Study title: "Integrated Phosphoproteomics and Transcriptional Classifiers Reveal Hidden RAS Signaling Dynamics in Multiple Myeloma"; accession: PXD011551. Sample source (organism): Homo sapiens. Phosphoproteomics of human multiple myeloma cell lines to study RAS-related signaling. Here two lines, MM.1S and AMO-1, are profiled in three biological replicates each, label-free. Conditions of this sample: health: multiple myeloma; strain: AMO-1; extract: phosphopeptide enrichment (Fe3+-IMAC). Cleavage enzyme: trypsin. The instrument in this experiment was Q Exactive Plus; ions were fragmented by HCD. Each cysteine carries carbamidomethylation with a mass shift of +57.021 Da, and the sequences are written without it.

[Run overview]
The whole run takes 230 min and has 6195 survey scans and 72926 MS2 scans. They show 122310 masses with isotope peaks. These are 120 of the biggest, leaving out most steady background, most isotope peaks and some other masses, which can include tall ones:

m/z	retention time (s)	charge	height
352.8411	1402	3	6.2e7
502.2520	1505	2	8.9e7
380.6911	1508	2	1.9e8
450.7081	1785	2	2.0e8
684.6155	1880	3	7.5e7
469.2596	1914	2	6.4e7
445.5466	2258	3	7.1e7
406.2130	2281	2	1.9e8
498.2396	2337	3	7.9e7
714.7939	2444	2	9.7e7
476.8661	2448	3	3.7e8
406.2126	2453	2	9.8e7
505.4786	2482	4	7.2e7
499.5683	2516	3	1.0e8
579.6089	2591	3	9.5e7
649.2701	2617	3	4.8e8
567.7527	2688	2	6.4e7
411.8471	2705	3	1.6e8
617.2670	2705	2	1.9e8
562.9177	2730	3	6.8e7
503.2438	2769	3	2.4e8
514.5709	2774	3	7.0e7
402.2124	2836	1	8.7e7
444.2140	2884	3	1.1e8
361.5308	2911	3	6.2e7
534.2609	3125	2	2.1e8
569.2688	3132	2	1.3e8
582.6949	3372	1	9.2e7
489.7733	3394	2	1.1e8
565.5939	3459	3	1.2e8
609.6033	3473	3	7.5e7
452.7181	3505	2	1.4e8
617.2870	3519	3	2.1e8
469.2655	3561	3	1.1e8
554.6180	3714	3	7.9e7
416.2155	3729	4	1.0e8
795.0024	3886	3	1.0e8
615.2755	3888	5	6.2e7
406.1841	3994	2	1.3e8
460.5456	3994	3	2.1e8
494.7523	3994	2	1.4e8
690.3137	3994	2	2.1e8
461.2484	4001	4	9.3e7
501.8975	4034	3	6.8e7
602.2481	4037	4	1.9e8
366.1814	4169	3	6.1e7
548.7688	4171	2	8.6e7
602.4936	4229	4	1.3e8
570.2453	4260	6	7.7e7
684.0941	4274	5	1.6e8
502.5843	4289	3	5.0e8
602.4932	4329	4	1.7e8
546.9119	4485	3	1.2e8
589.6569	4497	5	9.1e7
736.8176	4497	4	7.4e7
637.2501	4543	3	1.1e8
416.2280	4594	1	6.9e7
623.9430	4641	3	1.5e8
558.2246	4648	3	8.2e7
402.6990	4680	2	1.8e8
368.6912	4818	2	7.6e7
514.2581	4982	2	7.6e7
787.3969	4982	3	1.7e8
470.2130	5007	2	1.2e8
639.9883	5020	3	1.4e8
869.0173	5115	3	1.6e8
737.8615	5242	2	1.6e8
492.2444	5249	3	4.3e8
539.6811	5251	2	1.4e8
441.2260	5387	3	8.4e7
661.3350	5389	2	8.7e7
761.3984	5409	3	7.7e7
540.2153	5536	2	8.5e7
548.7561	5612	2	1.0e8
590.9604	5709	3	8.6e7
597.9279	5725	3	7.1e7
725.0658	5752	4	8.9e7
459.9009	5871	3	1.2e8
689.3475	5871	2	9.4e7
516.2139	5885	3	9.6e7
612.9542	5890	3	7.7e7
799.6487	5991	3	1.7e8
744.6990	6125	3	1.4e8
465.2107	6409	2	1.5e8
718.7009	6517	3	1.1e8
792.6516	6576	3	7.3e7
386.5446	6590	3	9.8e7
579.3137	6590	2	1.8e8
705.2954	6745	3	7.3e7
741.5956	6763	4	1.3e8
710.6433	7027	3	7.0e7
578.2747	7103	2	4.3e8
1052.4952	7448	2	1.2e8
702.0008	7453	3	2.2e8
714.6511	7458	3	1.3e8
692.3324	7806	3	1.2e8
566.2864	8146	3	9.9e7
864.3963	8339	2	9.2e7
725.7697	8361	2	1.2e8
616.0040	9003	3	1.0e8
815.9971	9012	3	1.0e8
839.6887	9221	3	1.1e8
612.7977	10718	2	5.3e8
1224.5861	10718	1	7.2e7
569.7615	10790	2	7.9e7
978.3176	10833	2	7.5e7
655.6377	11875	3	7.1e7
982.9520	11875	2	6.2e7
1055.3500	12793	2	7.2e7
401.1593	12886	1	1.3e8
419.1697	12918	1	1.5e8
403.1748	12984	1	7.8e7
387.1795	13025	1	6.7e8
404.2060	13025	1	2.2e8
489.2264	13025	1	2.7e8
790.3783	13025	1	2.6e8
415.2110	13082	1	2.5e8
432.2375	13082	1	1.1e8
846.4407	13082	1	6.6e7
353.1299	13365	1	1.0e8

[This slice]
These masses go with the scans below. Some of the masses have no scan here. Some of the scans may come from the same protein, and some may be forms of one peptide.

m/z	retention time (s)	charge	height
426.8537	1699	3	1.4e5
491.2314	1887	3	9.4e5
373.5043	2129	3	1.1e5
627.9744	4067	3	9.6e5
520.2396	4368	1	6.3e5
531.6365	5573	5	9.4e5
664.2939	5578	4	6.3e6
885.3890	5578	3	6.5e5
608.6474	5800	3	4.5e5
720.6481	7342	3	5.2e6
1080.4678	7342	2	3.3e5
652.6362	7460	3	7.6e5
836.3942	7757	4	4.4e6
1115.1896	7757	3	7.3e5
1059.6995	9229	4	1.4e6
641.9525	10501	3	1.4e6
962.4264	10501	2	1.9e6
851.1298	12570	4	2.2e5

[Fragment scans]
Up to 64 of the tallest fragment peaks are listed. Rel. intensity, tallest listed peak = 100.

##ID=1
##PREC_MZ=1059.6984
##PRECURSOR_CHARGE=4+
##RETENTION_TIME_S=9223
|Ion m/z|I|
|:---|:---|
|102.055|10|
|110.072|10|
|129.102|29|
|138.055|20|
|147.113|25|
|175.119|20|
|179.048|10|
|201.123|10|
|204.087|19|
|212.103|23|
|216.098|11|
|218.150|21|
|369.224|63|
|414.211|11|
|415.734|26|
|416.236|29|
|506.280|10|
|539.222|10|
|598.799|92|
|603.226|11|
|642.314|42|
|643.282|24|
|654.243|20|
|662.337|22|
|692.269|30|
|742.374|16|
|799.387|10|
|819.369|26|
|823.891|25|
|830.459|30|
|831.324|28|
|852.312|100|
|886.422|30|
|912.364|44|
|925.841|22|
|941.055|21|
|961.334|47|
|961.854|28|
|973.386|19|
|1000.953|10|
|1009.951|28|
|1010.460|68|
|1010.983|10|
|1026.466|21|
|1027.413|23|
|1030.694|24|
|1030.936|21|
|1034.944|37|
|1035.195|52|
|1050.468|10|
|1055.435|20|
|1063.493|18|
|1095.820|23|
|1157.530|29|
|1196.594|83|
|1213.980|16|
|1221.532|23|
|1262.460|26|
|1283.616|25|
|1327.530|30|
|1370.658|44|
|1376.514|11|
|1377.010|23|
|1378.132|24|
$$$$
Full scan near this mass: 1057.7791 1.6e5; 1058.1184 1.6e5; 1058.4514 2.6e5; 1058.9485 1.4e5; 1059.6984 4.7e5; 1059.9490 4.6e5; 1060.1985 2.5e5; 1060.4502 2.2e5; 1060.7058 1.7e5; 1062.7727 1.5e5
Labelled peaks: 102.055 [imm(E)], 110.072 [imm(H)], 129.102 [y1-H2O], 147.113 [y1], 201.123 [y2-NH3], 212.103 [int PN], 216.098 [b2], 218.150 [y2], 539.222 [b5], 598.799 [y11²⁺], 603.226 [int PSSESD], 642.314 [y12²⁺], 654.243 [b6], 662.337 [y6], 692.269 [b12-H3PO4²⁺], 742.374 [y14²⁺], 799.387 [y7], 852.312 [b8-H3PO4], 886.422 [y8], 912.364 [b17-H3PO4²⁺], 925.841 [b16²⁺], 1030.936 [y38⁴⁺], 1034.944 [parent-H3PO4⁴⁺], 1035.195 [parent-H3PO4⁴⁺ isotope], 1063.493 [y30³⁺], 1095.820 [y31³⁺], 1157.530 [y22²⁺], 1196.594 [y11], 1262.460 [b23²⁺], 1283.616 [y12], 1327.530 [b25-H3PO4²⁺], 1370.658 [y13], 1376.514 [b25²⁺], 1377.010 [b25²⁺ isotope]
Matches:
  NTADHDES(ph)PPRT(ph)PTGNAPSSESDIDISSPNVSHDESIAK with an M+1 precursor | 85%
  NTADHDES(ph)PPRTPT(ph)GNAPSSESDIDISSPNVSHDESIAK with an M+1 precursor | 5%
The doubt is over which residue is modified.

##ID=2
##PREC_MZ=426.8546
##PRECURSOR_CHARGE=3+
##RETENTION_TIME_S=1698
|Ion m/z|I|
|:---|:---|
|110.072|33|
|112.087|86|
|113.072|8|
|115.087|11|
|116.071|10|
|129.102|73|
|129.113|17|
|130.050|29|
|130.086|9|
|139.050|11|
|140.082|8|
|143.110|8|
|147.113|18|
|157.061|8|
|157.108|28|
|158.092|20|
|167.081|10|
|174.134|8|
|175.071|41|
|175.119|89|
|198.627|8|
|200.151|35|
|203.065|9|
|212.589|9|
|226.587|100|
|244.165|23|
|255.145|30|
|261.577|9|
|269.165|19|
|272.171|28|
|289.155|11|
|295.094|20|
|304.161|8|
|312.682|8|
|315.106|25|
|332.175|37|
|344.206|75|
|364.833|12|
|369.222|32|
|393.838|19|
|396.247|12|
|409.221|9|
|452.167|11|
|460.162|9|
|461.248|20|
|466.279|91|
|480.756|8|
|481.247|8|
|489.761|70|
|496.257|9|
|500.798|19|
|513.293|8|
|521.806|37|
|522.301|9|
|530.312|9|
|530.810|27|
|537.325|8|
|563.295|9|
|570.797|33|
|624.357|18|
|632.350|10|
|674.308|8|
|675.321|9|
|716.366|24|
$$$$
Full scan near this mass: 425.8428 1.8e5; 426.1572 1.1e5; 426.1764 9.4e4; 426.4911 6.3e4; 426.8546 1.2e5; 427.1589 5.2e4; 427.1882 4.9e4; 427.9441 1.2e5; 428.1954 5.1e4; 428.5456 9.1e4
Labelled peaks: 110.072 [imm(H)], 112.087 [imm(R-NH3)], 129.102 [y1-H2O], 129.113 [imm(R)], 130.086 [y1-NH3], 147.113 [y1], 175.071 [a2], 203.065 [b2], 244.165 [y2], 269.165 [y4²⁺], 312.682 [y5²⁺], 369.222 [y6²⁺], 461.248 [y8-H3PO4²⁺], 489.761 [y9-H3PO4²⁺], 537.325 [y4], 624.357 [y5]
Matches:
  DSGS(ph)DLSHRPK | 99%

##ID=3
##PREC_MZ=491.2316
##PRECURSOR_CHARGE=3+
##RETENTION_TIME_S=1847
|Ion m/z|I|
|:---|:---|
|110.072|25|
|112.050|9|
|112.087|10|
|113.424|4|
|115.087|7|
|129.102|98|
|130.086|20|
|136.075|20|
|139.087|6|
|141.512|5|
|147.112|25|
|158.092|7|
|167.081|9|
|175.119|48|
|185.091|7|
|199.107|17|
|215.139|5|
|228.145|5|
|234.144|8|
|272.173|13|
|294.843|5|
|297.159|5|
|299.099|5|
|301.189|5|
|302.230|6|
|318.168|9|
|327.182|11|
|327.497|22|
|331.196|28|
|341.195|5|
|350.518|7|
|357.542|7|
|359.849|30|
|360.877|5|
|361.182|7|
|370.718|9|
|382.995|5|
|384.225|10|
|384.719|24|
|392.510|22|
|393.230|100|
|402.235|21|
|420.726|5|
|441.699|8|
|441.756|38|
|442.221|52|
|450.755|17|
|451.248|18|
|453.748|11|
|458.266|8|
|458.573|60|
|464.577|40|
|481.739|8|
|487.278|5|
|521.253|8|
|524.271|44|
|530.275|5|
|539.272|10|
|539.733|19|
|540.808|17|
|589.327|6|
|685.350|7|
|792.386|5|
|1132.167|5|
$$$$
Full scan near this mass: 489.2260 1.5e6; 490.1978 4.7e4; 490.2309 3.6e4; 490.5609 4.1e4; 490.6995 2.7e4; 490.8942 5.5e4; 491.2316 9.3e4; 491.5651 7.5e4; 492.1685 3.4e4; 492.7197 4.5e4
Labelled peaks: -
Matches: unidentified

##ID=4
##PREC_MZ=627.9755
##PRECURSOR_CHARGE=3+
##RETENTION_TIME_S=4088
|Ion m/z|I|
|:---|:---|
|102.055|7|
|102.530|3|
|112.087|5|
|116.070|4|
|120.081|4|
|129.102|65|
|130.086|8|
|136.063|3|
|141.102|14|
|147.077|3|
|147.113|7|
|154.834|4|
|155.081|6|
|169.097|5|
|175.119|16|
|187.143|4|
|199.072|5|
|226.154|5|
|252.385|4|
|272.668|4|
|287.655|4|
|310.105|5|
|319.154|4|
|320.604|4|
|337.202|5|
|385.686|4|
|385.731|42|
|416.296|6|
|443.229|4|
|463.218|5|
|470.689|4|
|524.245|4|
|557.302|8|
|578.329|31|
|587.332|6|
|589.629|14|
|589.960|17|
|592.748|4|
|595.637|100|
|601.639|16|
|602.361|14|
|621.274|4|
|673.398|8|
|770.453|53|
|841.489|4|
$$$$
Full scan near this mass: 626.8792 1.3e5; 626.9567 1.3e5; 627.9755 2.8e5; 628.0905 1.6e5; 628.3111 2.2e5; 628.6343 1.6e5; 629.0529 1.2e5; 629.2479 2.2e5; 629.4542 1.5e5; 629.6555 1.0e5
Labelled peaks: 112.087 [imm(R-NH3)], 141.102 [b3-H2O²⁺], 175.119 [y1], 337.202 [y6²⁺], 385.731 [y7²⁺], 416.296 [y3], 470.689 [b10²⁺], 602.361 [y5], 673.398 [y6], 770.453 [y7], 841.489 [y8]
Matches:
  LKGSGAS(ph)SGDTAPAADKLR | 35%
  LKGSGASS(ph)GDTAPAADKLR | 25%
  LKGS(ph)GASSGDTAPAADKLR | 25%
  something else | 15%
The doubt is over which residue is modified.

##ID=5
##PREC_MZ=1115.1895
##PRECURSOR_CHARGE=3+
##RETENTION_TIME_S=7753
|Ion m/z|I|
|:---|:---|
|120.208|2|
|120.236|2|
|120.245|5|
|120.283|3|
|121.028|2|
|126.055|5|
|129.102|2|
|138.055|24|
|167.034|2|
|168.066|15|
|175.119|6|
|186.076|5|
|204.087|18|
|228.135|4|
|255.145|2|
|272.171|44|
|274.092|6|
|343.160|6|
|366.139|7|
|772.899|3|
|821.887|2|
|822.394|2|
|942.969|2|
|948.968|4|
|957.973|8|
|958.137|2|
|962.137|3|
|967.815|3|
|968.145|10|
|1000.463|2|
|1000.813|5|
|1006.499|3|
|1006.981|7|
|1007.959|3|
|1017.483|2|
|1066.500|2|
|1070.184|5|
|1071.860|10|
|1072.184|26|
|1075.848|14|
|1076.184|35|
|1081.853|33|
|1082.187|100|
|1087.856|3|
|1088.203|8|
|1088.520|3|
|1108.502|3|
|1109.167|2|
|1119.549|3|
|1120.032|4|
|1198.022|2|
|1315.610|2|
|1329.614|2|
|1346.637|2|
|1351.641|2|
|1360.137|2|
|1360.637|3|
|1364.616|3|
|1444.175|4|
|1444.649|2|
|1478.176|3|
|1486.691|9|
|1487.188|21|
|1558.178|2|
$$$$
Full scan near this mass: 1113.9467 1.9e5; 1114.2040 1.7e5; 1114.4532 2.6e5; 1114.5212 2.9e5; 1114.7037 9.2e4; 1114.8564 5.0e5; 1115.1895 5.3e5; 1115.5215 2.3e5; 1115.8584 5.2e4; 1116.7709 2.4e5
Labelled peaks: 175.119 [y1], 228.135 [b2], 255.145 [y2-NH3], 272.171 [y2], 343.160 [b3], 772.899 [y15-H3PO4²⁺], 821.887 [y15²⁺], 822.394 [y15²⁺ isotope], 957.973 [y19-H3PO4²⁺], 1000.463 [b11], 1006.499 [b20²⁺], 1006.981 [y19²⁺], 1081.853 [parent-H3PO4³⁺], 1082.187 [parent-H3PO4³⁺ isotope], 1108.502 [parent-H2O³⁺], 1119.549 [b22²⁺], 1315.610 [b27-H2O²⁺], 1329.614 [b14], 1351.641 [b28-NH3²⁺], 1360.137 [b28²⁺], 1360.637 [b28²⁺ isotope], 1364.616 [y27²⁺], 1486.691 [y14]
Matches:
  VQDLSAGGQGSLTDSGPERRPEGPGAQAPSS(ph)PR with an M+2 precursor | 85%
  something else | 15%

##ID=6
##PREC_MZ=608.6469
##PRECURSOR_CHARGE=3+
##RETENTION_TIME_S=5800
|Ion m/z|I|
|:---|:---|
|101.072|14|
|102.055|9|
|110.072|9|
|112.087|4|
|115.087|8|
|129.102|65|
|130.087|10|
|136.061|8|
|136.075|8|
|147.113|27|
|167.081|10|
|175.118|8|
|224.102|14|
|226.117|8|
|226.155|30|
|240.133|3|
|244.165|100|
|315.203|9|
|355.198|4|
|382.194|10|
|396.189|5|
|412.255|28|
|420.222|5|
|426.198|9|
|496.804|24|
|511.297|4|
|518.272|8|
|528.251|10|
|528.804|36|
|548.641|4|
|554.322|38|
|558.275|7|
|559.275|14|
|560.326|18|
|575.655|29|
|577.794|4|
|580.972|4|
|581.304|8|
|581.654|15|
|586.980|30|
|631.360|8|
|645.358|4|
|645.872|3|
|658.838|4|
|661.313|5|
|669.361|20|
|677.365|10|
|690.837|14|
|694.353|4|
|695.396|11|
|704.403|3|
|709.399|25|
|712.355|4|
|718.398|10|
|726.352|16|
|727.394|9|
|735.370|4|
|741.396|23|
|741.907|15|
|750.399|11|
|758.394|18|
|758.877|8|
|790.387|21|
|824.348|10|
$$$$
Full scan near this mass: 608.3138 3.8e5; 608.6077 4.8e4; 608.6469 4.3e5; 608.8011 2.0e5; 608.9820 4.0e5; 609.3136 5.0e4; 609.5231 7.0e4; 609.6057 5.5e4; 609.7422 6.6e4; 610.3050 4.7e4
Labelled peaks: 101.072 [imm(Q)], 102.055 [imm(E)], 112.087 [imm(R-NH3)], 129.102 [y1-H2O], 130.087 [y1-NH3], 147.113 [y1], 226.155 [y2-H2O], 244.165 [y2], 355.198 [y3-NH3], 426.198 [int PEAQ], 518.272 [b4], 528.804 [b9-H3PO4²⁺], 575.655 [parent-H3PO4³⁺], 577.794 [b9²⁺], 586.980 [parent-CH4SO³⁺], 631.360 [b5], 669.361 [y6], 677.365 [b12-H3PO4²⁺], 690.837 [b11²⁺], 726.352 [b12²⁺], 741.396 [b13-H3PO4²⁺], 790.387 [b13²⁺]
Matches:
  RTM(ox)LLLSRS(ph)PEAQPK with an M+1 precursor | 80%
  RTM(ox)LLLS(ph)RSPEAQPK with an M+1 precursor | 10%
The doubt is over which residue is modified.

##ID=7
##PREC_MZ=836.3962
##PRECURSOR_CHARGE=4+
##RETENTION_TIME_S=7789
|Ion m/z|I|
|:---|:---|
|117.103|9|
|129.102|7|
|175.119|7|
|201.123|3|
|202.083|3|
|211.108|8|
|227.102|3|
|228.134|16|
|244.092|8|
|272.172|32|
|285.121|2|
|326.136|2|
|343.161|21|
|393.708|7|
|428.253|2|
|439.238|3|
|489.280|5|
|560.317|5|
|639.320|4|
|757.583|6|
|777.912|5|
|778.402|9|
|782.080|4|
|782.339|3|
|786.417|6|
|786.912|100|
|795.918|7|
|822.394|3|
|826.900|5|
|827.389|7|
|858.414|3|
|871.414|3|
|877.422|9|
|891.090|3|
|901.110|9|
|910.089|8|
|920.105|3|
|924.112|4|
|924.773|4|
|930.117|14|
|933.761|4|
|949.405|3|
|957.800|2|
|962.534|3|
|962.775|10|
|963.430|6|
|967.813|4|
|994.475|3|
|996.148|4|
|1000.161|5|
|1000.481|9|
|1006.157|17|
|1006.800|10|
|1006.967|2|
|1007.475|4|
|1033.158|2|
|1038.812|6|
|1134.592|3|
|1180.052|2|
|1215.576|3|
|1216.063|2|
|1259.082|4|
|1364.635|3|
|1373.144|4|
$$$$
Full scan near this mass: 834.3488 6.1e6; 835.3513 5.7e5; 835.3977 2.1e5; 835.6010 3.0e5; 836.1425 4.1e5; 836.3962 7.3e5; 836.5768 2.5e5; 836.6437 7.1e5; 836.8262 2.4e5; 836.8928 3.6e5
Labelled peaks: 175.119 [y1], 211.108 [b2-NH3], 228.134 [b2], 272.172 [y2], 326.136 [b3-NH3], 343.161 [b3], 910.089 [y27³⁺], 933.761 [y28³⁺], 962.775 [y29³⁺], 1006.967 [y19²⁺], 1007.475 [y19²⁺ isotope], 1038.812 [y31³⁺], 1364.635 [y27²⁺]
Matches:
  VQDLSAGGQGSLTDSGPERRPEGPGAQAPSS(ph)PR with an M+1 precursor | 75%
  VQDLSAGGQGSLTDSGPERRPEGPGAQAPS(ph)SPR with an M+1 precursor | 10%
  something else | 15%
The doubt is over which residue is modified.

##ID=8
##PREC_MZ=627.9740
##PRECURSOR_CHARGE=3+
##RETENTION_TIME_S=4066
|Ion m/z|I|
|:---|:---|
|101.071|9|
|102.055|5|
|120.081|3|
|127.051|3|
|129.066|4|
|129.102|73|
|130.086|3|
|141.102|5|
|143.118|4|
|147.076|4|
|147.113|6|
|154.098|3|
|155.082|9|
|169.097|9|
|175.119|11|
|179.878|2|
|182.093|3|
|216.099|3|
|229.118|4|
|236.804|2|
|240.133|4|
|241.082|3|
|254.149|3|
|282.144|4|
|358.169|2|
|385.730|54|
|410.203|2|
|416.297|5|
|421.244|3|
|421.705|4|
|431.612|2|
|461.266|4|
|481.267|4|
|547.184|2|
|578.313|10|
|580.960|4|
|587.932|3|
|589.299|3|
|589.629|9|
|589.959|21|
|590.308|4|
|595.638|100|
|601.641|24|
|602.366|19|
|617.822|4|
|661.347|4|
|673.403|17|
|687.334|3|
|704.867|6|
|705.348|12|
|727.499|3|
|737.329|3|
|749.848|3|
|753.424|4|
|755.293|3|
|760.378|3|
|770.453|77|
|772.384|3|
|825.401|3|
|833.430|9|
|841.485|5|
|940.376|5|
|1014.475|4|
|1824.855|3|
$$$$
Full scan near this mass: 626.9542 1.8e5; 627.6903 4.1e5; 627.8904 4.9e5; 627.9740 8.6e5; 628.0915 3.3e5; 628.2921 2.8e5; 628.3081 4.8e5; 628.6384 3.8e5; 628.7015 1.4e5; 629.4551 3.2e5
Labelled peaks: 141.102 [b3-H2O²⁺], 175.119 [y1], 216.099 [int SGA], 240.133 [int APA], 385.730 [y7²⁺], 416.297 [y3], 421.244 [y8²⁺], 421.705 [b10-H3PO4²⁺], 602.366 [y5], 673.403 [y6], 753.424 [y7-NH3], 770.453 [y7], 841.485 [y8], 940.376 [b10]
Matches:
  LKGSGAS(ph)SGDTAPAADKLR | 40%
  LKGSGASS(ph)GDTAPAADKLR | 25%
  LKGS(ph)GASSGDTAPAADKLR | 25%
The doubt is over which residue is modified.

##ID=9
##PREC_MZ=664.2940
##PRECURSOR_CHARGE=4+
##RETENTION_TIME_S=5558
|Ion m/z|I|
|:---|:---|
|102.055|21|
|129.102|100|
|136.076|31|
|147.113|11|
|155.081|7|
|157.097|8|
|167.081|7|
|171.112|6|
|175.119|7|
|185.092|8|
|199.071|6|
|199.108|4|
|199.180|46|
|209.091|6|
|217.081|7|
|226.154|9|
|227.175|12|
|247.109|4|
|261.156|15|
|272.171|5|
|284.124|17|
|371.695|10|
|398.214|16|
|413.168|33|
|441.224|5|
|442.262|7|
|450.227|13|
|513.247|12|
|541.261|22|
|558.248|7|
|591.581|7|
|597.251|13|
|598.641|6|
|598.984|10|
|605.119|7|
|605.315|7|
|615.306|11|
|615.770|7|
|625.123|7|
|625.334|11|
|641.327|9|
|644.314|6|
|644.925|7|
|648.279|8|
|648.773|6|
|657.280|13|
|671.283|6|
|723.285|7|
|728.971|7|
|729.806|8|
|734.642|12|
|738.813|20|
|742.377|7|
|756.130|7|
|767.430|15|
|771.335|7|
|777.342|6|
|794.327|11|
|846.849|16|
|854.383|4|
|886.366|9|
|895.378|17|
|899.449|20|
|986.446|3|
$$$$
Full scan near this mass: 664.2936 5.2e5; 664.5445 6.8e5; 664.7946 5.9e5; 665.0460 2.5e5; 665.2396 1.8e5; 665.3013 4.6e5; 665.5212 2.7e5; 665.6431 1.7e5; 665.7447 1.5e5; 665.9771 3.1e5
Labelled peaks: 102.055 [imm(E)], 129.102 [y1-H2O], 136.076 [imm(Y)], 147.113 [y1], 199.180 [a2], 227.175 [b2], 261.156 [y2], 284.124 [int PGE], 371.695 [y6²⁺], 398.214 [y3], 413.168 [int PGEE], 513.247 [y4], 558.248 [y9²⁺], 597.251 [int PGEEPS], 615.770 [y10²⁺], 641.327 [y5], 657.280 [y11-H3PO4²⁺], 738.813 [y12-H3PO4²⁺], 742.377 [y6], 767.430 [b7], 846.849 [y14-H3PO4²⁺], 895.378 [y15-H3PO4²⁺], 986.446 [y8]
Matches:
  LLKPGEEPSEYT(ph)DEEDTKDHNK | 98%

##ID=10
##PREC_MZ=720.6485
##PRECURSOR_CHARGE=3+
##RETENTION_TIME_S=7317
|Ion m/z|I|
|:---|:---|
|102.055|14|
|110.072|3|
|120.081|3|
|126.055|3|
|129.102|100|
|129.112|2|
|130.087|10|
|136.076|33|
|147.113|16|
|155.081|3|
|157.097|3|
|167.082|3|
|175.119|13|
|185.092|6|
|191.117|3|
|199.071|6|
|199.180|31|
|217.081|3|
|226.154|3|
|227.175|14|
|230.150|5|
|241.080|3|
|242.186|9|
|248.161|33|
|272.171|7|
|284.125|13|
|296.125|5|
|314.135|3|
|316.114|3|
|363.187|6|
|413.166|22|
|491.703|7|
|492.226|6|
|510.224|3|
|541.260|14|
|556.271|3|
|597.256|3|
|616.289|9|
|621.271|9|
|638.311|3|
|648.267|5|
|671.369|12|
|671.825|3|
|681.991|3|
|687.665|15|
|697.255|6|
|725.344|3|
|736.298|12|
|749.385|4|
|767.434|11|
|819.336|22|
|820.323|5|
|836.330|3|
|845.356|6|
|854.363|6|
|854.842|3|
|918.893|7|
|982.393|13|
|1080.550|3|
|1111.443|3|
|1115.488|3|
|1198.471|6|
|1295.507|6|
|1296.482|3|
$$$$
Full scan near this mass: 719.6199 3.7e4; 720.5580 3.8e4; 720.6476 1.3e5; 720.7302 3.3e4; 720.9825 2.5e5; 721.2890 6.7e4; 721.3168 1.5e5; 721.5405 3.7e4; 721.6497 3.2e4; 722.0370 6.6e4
Against scan 9, the neutral mass is about 494.22 Da lighter. The peaks in common include that scan's b2, b7 and y1. Shifted by that mass: scan 9's y6 to 248.161 (y2 here), y8 to 492.226 (y4 here).
Labelled peaks: 102.055 [imm(E)], 129.102 [y1-H2O], 130.087 [y1-NH3], 136.076 [imm(Y)], 147.113 [y1], 155.081 [int PG], 157.097 [int PS-CO], 167.082 [int PS-H2O], 185.092 [int PS], 199.071 [int SE-H2O], 199.180 [a2], 217.081 [int SE], 226.154 [int KP], 227.175 [b2], 230.150 [y2-H2O], 242.186 [int LK], 248.161 [y2], 284.125 [int PGE], 296.125 [int EPS-H2O], 314.135 [int EPS], 316.114 [int GEE], 363.187 [y3], 413.166 [int PGEE], 491.703 [y8-H3PO4²⁺], 492.226 [y4], 621.271 [y5], 648.267 [y11-H3PO4²⁺], 697.255 [y11²⁺], 736.298 [y6], 767.434 [b7], 819.336 [y7-H3PO4], 982.393 [y8-H3PO4], 1080.550 [b10], 1111.443 [y9-H3PO4], 1198.471 [y10-H3PO4]
Matches:
  LLKPGEEPSEYT(ph)DEEDTK | 99%

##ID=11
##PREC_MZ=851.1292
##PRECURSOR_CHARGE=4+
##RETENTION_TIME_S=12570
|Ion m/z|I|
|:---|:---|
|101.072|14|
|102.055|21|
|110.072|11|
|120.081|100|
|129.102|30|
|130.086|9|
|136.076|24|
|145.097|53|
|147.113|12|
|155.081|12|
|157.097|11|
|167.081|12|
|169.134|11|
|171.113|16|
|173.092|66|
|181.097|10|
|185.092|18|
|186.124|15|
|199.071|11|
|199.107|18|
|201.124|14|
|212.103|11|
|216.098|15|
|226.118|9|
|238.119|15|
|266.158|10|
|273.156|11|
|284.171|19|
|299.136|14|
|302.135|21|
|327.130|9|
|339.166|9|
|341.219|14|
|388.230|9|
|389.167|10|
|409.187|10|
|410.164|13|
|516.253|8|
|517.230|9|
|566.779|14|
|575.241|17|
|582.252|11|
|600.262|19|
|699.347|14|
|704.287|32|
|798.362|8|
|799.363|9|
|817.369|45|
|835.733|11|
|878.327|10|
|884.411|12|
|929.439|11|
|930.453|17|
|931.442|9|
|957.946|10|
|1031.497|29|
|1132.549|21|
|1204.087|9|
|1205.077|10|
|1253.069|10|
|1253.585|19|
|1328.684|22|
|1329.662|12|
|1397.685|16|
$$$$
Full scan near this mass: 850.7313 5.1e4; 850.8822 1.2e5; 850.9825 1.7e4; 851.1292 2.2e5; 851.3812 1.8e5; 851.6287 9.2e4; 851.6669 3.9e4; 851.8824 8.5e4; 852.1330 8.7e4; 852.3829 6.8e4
Labelled peaks: 101.072 [imm(Q)], 102.055 [imm(E)], 110.072 [imm(H)], 120.081 [imm(F)], 129.102 [y1-H2O], 130.086 [y1-NH3], 145.097 [a2], 147.113 [y1], 155.081 [b2-H2O], 157.097 [int PS-CO], 167.081 [int PS-H2O], 171.113 [int PT-CO], 173.092 [b2], 181.097 [int PT-H2O], 185.092 [int PS], 186.124 [int GK], 199.107 [int PT], 201.124 [int VT], 216.098 [int SQ], 273.156 [int SGK], 284.171 [y2], 302.135 [b3], 389.167 [b4], 409.187 [y6²⁺], 516.253 [y8²⁺], 517.230 [b5], 566.779 [y9²⁺], 575.241 [y4], 600.262 [b6-H3PO4], 699.347 [y12-H3PO4²⁺], 704.287 [y5], 798.362 [b8-H3PO4], 799.363 [y6-H2O], 817.369 [y6], 835.733 [y22³⁺], 878.327 [b8-H2O], 884.411 [y15²⁺], 930.453 [y7], 957.946 [y16²⁺], 1031.497 [y8], 1132.549 [y9], 1204.087 [y22-H3PO4²⁺], 1253.069 [y22²⁺], 1328.684 [y11], 1397.685 [y12-H3PO4]
Matches:
  TAESQT(ph)PTPSATSFFSGKS(ph)PVTTLLECMHK with an M+1 precursor | 80%
  TAESQTPT(ph)PSATSFFSGKS(ph)PVTTLLECMHK with an M+1 precursor | 15%
The doubt is over which residue is modified.

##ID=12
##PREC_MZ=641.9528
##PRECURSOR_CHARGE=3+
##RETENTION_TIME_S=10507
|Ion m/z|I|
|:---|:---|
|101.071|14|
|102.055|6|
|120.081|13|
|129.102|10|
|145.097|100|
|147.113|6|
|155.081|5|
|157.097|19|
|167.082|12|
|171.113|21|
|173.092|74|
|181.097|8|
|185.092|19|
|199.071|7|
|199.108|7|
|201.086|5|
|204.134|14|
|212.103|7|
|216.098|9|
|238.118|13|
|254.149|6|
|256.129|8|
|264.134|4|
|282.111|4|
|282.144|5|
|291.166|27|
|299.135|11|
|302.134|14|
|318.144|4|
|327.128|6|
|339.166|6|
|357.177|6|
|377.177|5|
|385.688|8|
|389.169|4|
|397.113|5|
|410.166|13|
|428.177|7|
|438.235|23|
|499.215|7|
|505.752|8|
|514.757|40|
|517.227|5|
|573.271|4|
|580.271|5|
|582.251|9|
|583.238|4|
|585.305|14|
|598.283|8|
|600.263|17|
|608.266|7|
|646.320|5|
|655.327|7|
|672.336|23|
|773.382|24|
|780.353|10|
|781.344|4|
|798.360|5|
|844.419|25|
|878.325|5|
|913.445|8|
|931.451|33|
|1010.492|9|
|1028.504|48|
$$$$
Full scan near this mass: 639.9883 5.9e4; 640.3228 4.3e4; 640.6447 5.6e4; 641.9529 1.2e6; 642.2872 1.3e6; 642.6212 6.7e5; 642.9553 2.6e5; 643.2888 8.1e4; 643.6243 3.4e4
Labelled peaks: 101.071 [imm(Q)], 102.055 [imm(E)], 120.081 [imm(F)], 129.102 [y1-H2O], 145.097 [a2], 147.113 [y1], 155.081 [b2-H2O], 157.097 [int PS-CO], 167.082 [int PS-H2O], 171.113 [int PT-CO], 173.092 [b2], 181.097 [int PT-H2O], 185.092 [int PS], 199.108 [int PT], 201.086 [int AE], 204.134 [y2], 216.098 [int SQ], 238.118 [int PSA-H2O], 256.129 [int PSA], 291.166 [y3], 302.134 [b3], 357.177 [int TPSA], 389.169 [b4], 397.113 [int SQT(ph)], 438.235 [y4], 499.215 [b5-H2O], 505.752 [y10-H2O²⁺], 514.757 [y10²⁺], 517.227 [b5], 585.305 [y5], 600.263 [b6-H3PO4], 608.266 [y17³⁺], 655.327 [y13-H3PO4²⁺], 672.336 [y6], 773.382 [y7], 798.360 [b8-H3PO4], 844.419 [y8], 878.325 [b8-H2O], 913.445 [y9-H2O], 931.451 [y9], 1010.492 [y10-H2O], 1028.504 [y10]
Matches:
  TAESQT(ph)PTPSATSFFSGK | 98%

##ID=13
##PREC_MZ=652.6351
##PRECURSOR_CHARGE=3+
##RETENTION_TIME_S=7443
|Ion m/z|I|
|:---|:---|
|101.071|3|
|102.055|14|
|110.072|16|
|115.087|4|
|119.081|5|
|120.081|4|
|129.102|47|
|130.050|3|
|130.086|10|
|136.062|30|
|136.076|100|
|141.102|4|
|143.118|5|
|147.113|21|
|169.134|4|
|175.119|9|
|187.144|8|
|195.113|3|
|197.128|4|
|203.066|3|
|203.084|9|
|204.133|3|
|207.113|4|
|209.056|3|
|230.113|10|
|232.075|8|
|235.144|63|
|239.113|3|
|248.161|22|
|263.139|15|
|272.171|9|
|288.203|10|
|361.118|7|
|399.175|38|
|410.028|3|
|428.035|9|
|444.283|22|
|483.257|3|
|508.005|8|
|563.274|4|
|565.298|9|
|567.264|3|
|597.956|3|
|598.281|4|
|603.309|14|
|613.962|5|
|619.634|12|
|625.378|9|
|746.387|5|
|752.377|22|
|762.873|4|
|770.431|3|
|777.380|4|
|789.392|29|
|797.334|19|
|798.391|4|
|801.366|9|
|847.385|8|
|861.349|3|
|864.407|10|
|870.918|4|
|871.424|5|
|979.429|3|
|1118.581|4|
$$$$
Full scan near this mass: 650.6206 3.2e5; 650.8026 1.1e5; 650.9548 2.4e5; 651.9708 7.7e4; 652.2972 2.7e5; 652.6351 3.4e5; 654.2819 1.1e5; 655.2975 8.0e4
Labelled peaks: 101.071 [imm(Q)], 102.055 [imm(E)], 110.072 [imm(H)], 129.102 [y1-H2O], 130.086 [y1-NH3], 136.076 [imm(Y)], 147.113 [y1], 235.144 [a2], 248.161 [y2], 263.139 [b2], 361.118 [int ACE], 444.283 [y4], 567.264 [y10²⁺], 762.873 [y14-H3PO4²⁺], 770.431 [y8-H3PO4], 798.391 [y15-H3PO4²⁺], 847.385 [y15²⁺]
Matches:
  VYACEVTHQGLSS(ph)PVTK | 65%
  VYACEVTHQGLS(ph)SPVTK | 25%
The doubt is over which residue is modified.

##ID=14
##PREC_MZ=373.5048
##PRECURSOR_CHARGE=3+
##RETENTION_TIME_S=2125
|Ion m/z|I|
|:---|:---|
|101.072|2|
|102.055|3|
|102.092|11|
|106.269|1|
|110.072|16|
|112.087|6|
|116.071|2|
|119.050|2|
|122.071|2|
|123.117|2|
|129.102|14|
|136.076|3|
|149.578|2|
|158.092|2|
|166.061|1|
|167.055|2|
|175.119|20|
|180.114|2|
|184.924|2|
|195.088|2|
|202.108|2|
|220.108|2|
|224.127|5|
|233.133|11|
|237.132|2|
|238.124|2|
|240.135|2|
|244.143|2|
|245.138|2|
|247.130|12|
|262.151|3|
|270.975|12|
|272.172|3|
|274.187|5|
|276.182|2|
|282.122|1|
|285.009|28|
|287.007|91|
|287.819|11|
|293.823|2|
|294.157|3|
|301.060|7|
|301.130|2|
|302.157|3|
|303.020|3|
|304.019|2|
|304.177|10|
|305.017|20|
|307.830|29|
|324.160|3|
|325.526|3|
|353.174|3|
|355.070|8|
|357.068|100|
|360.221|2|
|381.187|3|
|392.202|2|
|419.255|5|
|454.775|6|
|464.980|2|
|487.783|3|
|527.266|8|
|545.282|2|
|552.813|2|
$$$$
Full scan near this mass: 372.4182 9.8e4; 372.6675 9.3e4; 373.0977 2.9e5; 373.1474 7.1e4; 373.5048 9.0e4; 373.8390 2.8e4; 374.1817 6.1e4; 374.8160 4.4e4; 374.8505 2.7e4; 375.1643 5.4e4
Labelled peaks: 110.072 [imm(H)], 112.087 [imm(R-NH3)], 158.092 [y1-NH3], 175.119 [y1], 237.132 [b2], 272.172 [y2], 294.157 [b3], 381.187 [b4], 527.266 [y5-H3PO4]
Matches:
  VHGSLGDT(ph)PR | 85%
  something else | 15%

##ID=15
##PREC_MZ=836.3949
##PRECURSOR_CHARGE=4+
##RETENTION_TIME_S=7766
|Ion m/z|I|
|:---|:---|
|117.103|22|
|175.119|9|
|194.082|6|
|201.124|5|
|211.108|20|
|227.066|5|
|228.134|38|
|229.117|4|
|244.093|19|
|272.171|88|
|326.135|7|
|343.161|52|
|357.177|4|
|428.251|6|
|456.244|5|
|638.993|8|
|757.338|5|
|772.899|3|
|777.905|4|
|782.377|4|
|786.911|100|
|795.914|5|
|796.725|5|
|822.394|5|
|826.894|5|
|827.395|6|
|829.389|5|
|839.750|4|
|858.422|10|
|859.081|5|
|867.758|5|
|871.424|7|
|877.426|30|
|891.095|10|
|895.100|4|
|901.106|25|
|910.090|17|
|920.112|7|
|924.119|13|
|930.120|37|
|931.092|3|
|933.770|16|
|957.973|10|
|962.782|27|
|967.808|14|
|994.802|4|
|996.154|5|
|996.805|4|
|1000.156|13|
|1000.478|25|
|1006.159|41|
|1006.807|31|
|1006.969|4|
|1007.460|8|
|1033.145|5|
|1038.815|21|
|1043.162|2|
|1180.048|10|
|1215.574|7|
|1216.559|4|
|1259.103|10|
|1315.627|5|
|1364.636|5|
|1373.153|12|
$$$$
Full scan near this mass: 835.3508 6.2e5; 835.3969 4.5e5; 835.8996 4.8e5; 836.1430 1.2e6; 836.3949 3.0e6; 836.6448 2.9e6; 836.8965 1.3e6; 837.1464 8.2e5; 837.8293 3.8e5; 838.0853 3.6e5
Labelled peaks: 175.119 [y1], 201.124 [int LS], 211.108 [b2-NH3], 228.134 [b2], 229.117 [int DL], 244.093 [int QD], 272.171 [y2], 326.135 [b3-NH3], 343.161 [b3], 357.177 [int QDL], 428.251 [a4], 456.244 [b4], 772.899 [y15-H3PO4²⁺], 829.389 [y24³⁺], 877.426 [y16-H2O²⁺], 891.095 [y26³⁺], 910.090 [y27³⁺], 933.770 [y28³⁺], 957.973 [y19-H3PO4²⁺], 962.782 [y29³⁺], 1000.478 [b11], 1006.969 [y19²⁺], 1038.815 [y31³⁺], 1216.559 [b25-NH3²⁺], 1315.627 [b27-H2O²⁺], 1364.636 [y27²⁺]
Matches:
  VQDLSAGGQGSLTDSGPERRPEGPGAQAPSS(ph)PR with an M+1 precursor | 75%
  VQDLSAGGQGSLTDSGPERRPEGPGAQAPS(ph)SPR with an M+1 precursor | 15%
The doubt is over which residue is modified.

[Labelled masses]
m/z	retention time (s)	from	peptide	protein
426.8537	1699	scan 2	DSGS(ph)DLSHRPK	KAT7
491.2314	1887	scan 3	unlabelled	-
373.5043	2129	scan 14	VHGSLGDT(ph)PR	EHMT2
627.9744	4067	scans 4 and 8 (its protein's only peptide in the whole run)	LKGSGAS(ph)SGDTAPAADKLR (site uncertain)	ALG9 (rests on one peptide)
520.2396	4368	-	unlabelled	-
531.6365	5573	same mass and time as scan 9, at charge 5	LLKPGEEPSEYT(ph)DEEDTKDHNK	PGRMC2
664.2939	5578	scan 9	LLKPGEEPSEYT(ph)DEEDTKDHNK	PGRMC2
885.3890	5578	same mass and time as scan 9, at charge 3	LLKPGEEPSEYT(ph)DEEDTKDHNK	PGRMC2
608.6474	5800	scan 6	RTM(ox)LLLSRS(ph)PEAQPK with an M+1 precursor (site uncertain)	ADAR
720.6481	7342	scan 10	LLKPGEEPSEYT(ph)DEEDTK	PGRMC2
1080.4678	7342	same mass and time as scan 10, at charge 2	LLKPGEEPSEYT(ph)DEEDTK	PGRMC2
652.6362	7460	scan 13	VYACEVTHQGLSS(ph)PVTK (site uncertain)	IGKC (or a close relative)
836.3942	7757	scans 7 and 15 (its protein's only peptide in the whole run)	VQDLSAGGQGSLTDSGPERRPEGPGAQAPSS(ph)PR with an M+1 precursor (site uncertain)	TXLNA (rests on one peptide)
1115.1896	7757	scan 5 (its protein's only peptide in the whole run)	VQDLSAGGQGSLTDSGPERRPEGPGAQAPSS(ph)PR with an M+2 precursor	TXLNA (rests on one peptide)
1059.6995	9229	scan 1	NTADHDES(ph)PPRT(ph)PTGNAPSSESDIDISSPNVSHDESIAK with an M+1 precursor (site uncertain)	KAT7
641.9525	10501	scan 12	TAESQT(ph)PTPSATSFFSGK	ADAR
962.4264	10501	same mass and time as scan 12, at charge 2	TAESQT(ph)PTPSATSFFSGK	ADAR
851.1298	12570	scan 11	TAESQT(ph)PTPSATSFFSGKS(ph)PVTTLLECMHK with an M+1 precursor (site uncertain)	ADAR

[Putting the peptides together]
- Scans 1 and 2: 2 peptides of Histone acetyltransferase KAT7 (KAT7, O95251). These scans cover residues 117-155 and 161-171 of its 611 residues.
- Scans 6, 11 and 12: 3 peptides of Double-stranded RNA-specific adenosine deaminase (ADAR, P55265). These scans cover residues 596-625 and 817-831 of its 1226 residues.
- Scans 9 and 10: 2 peptides of Membrane-associated progesterone receptor component 2 (PGRMC2, O15173). These scans cover residues 200-221 of its 223 residues.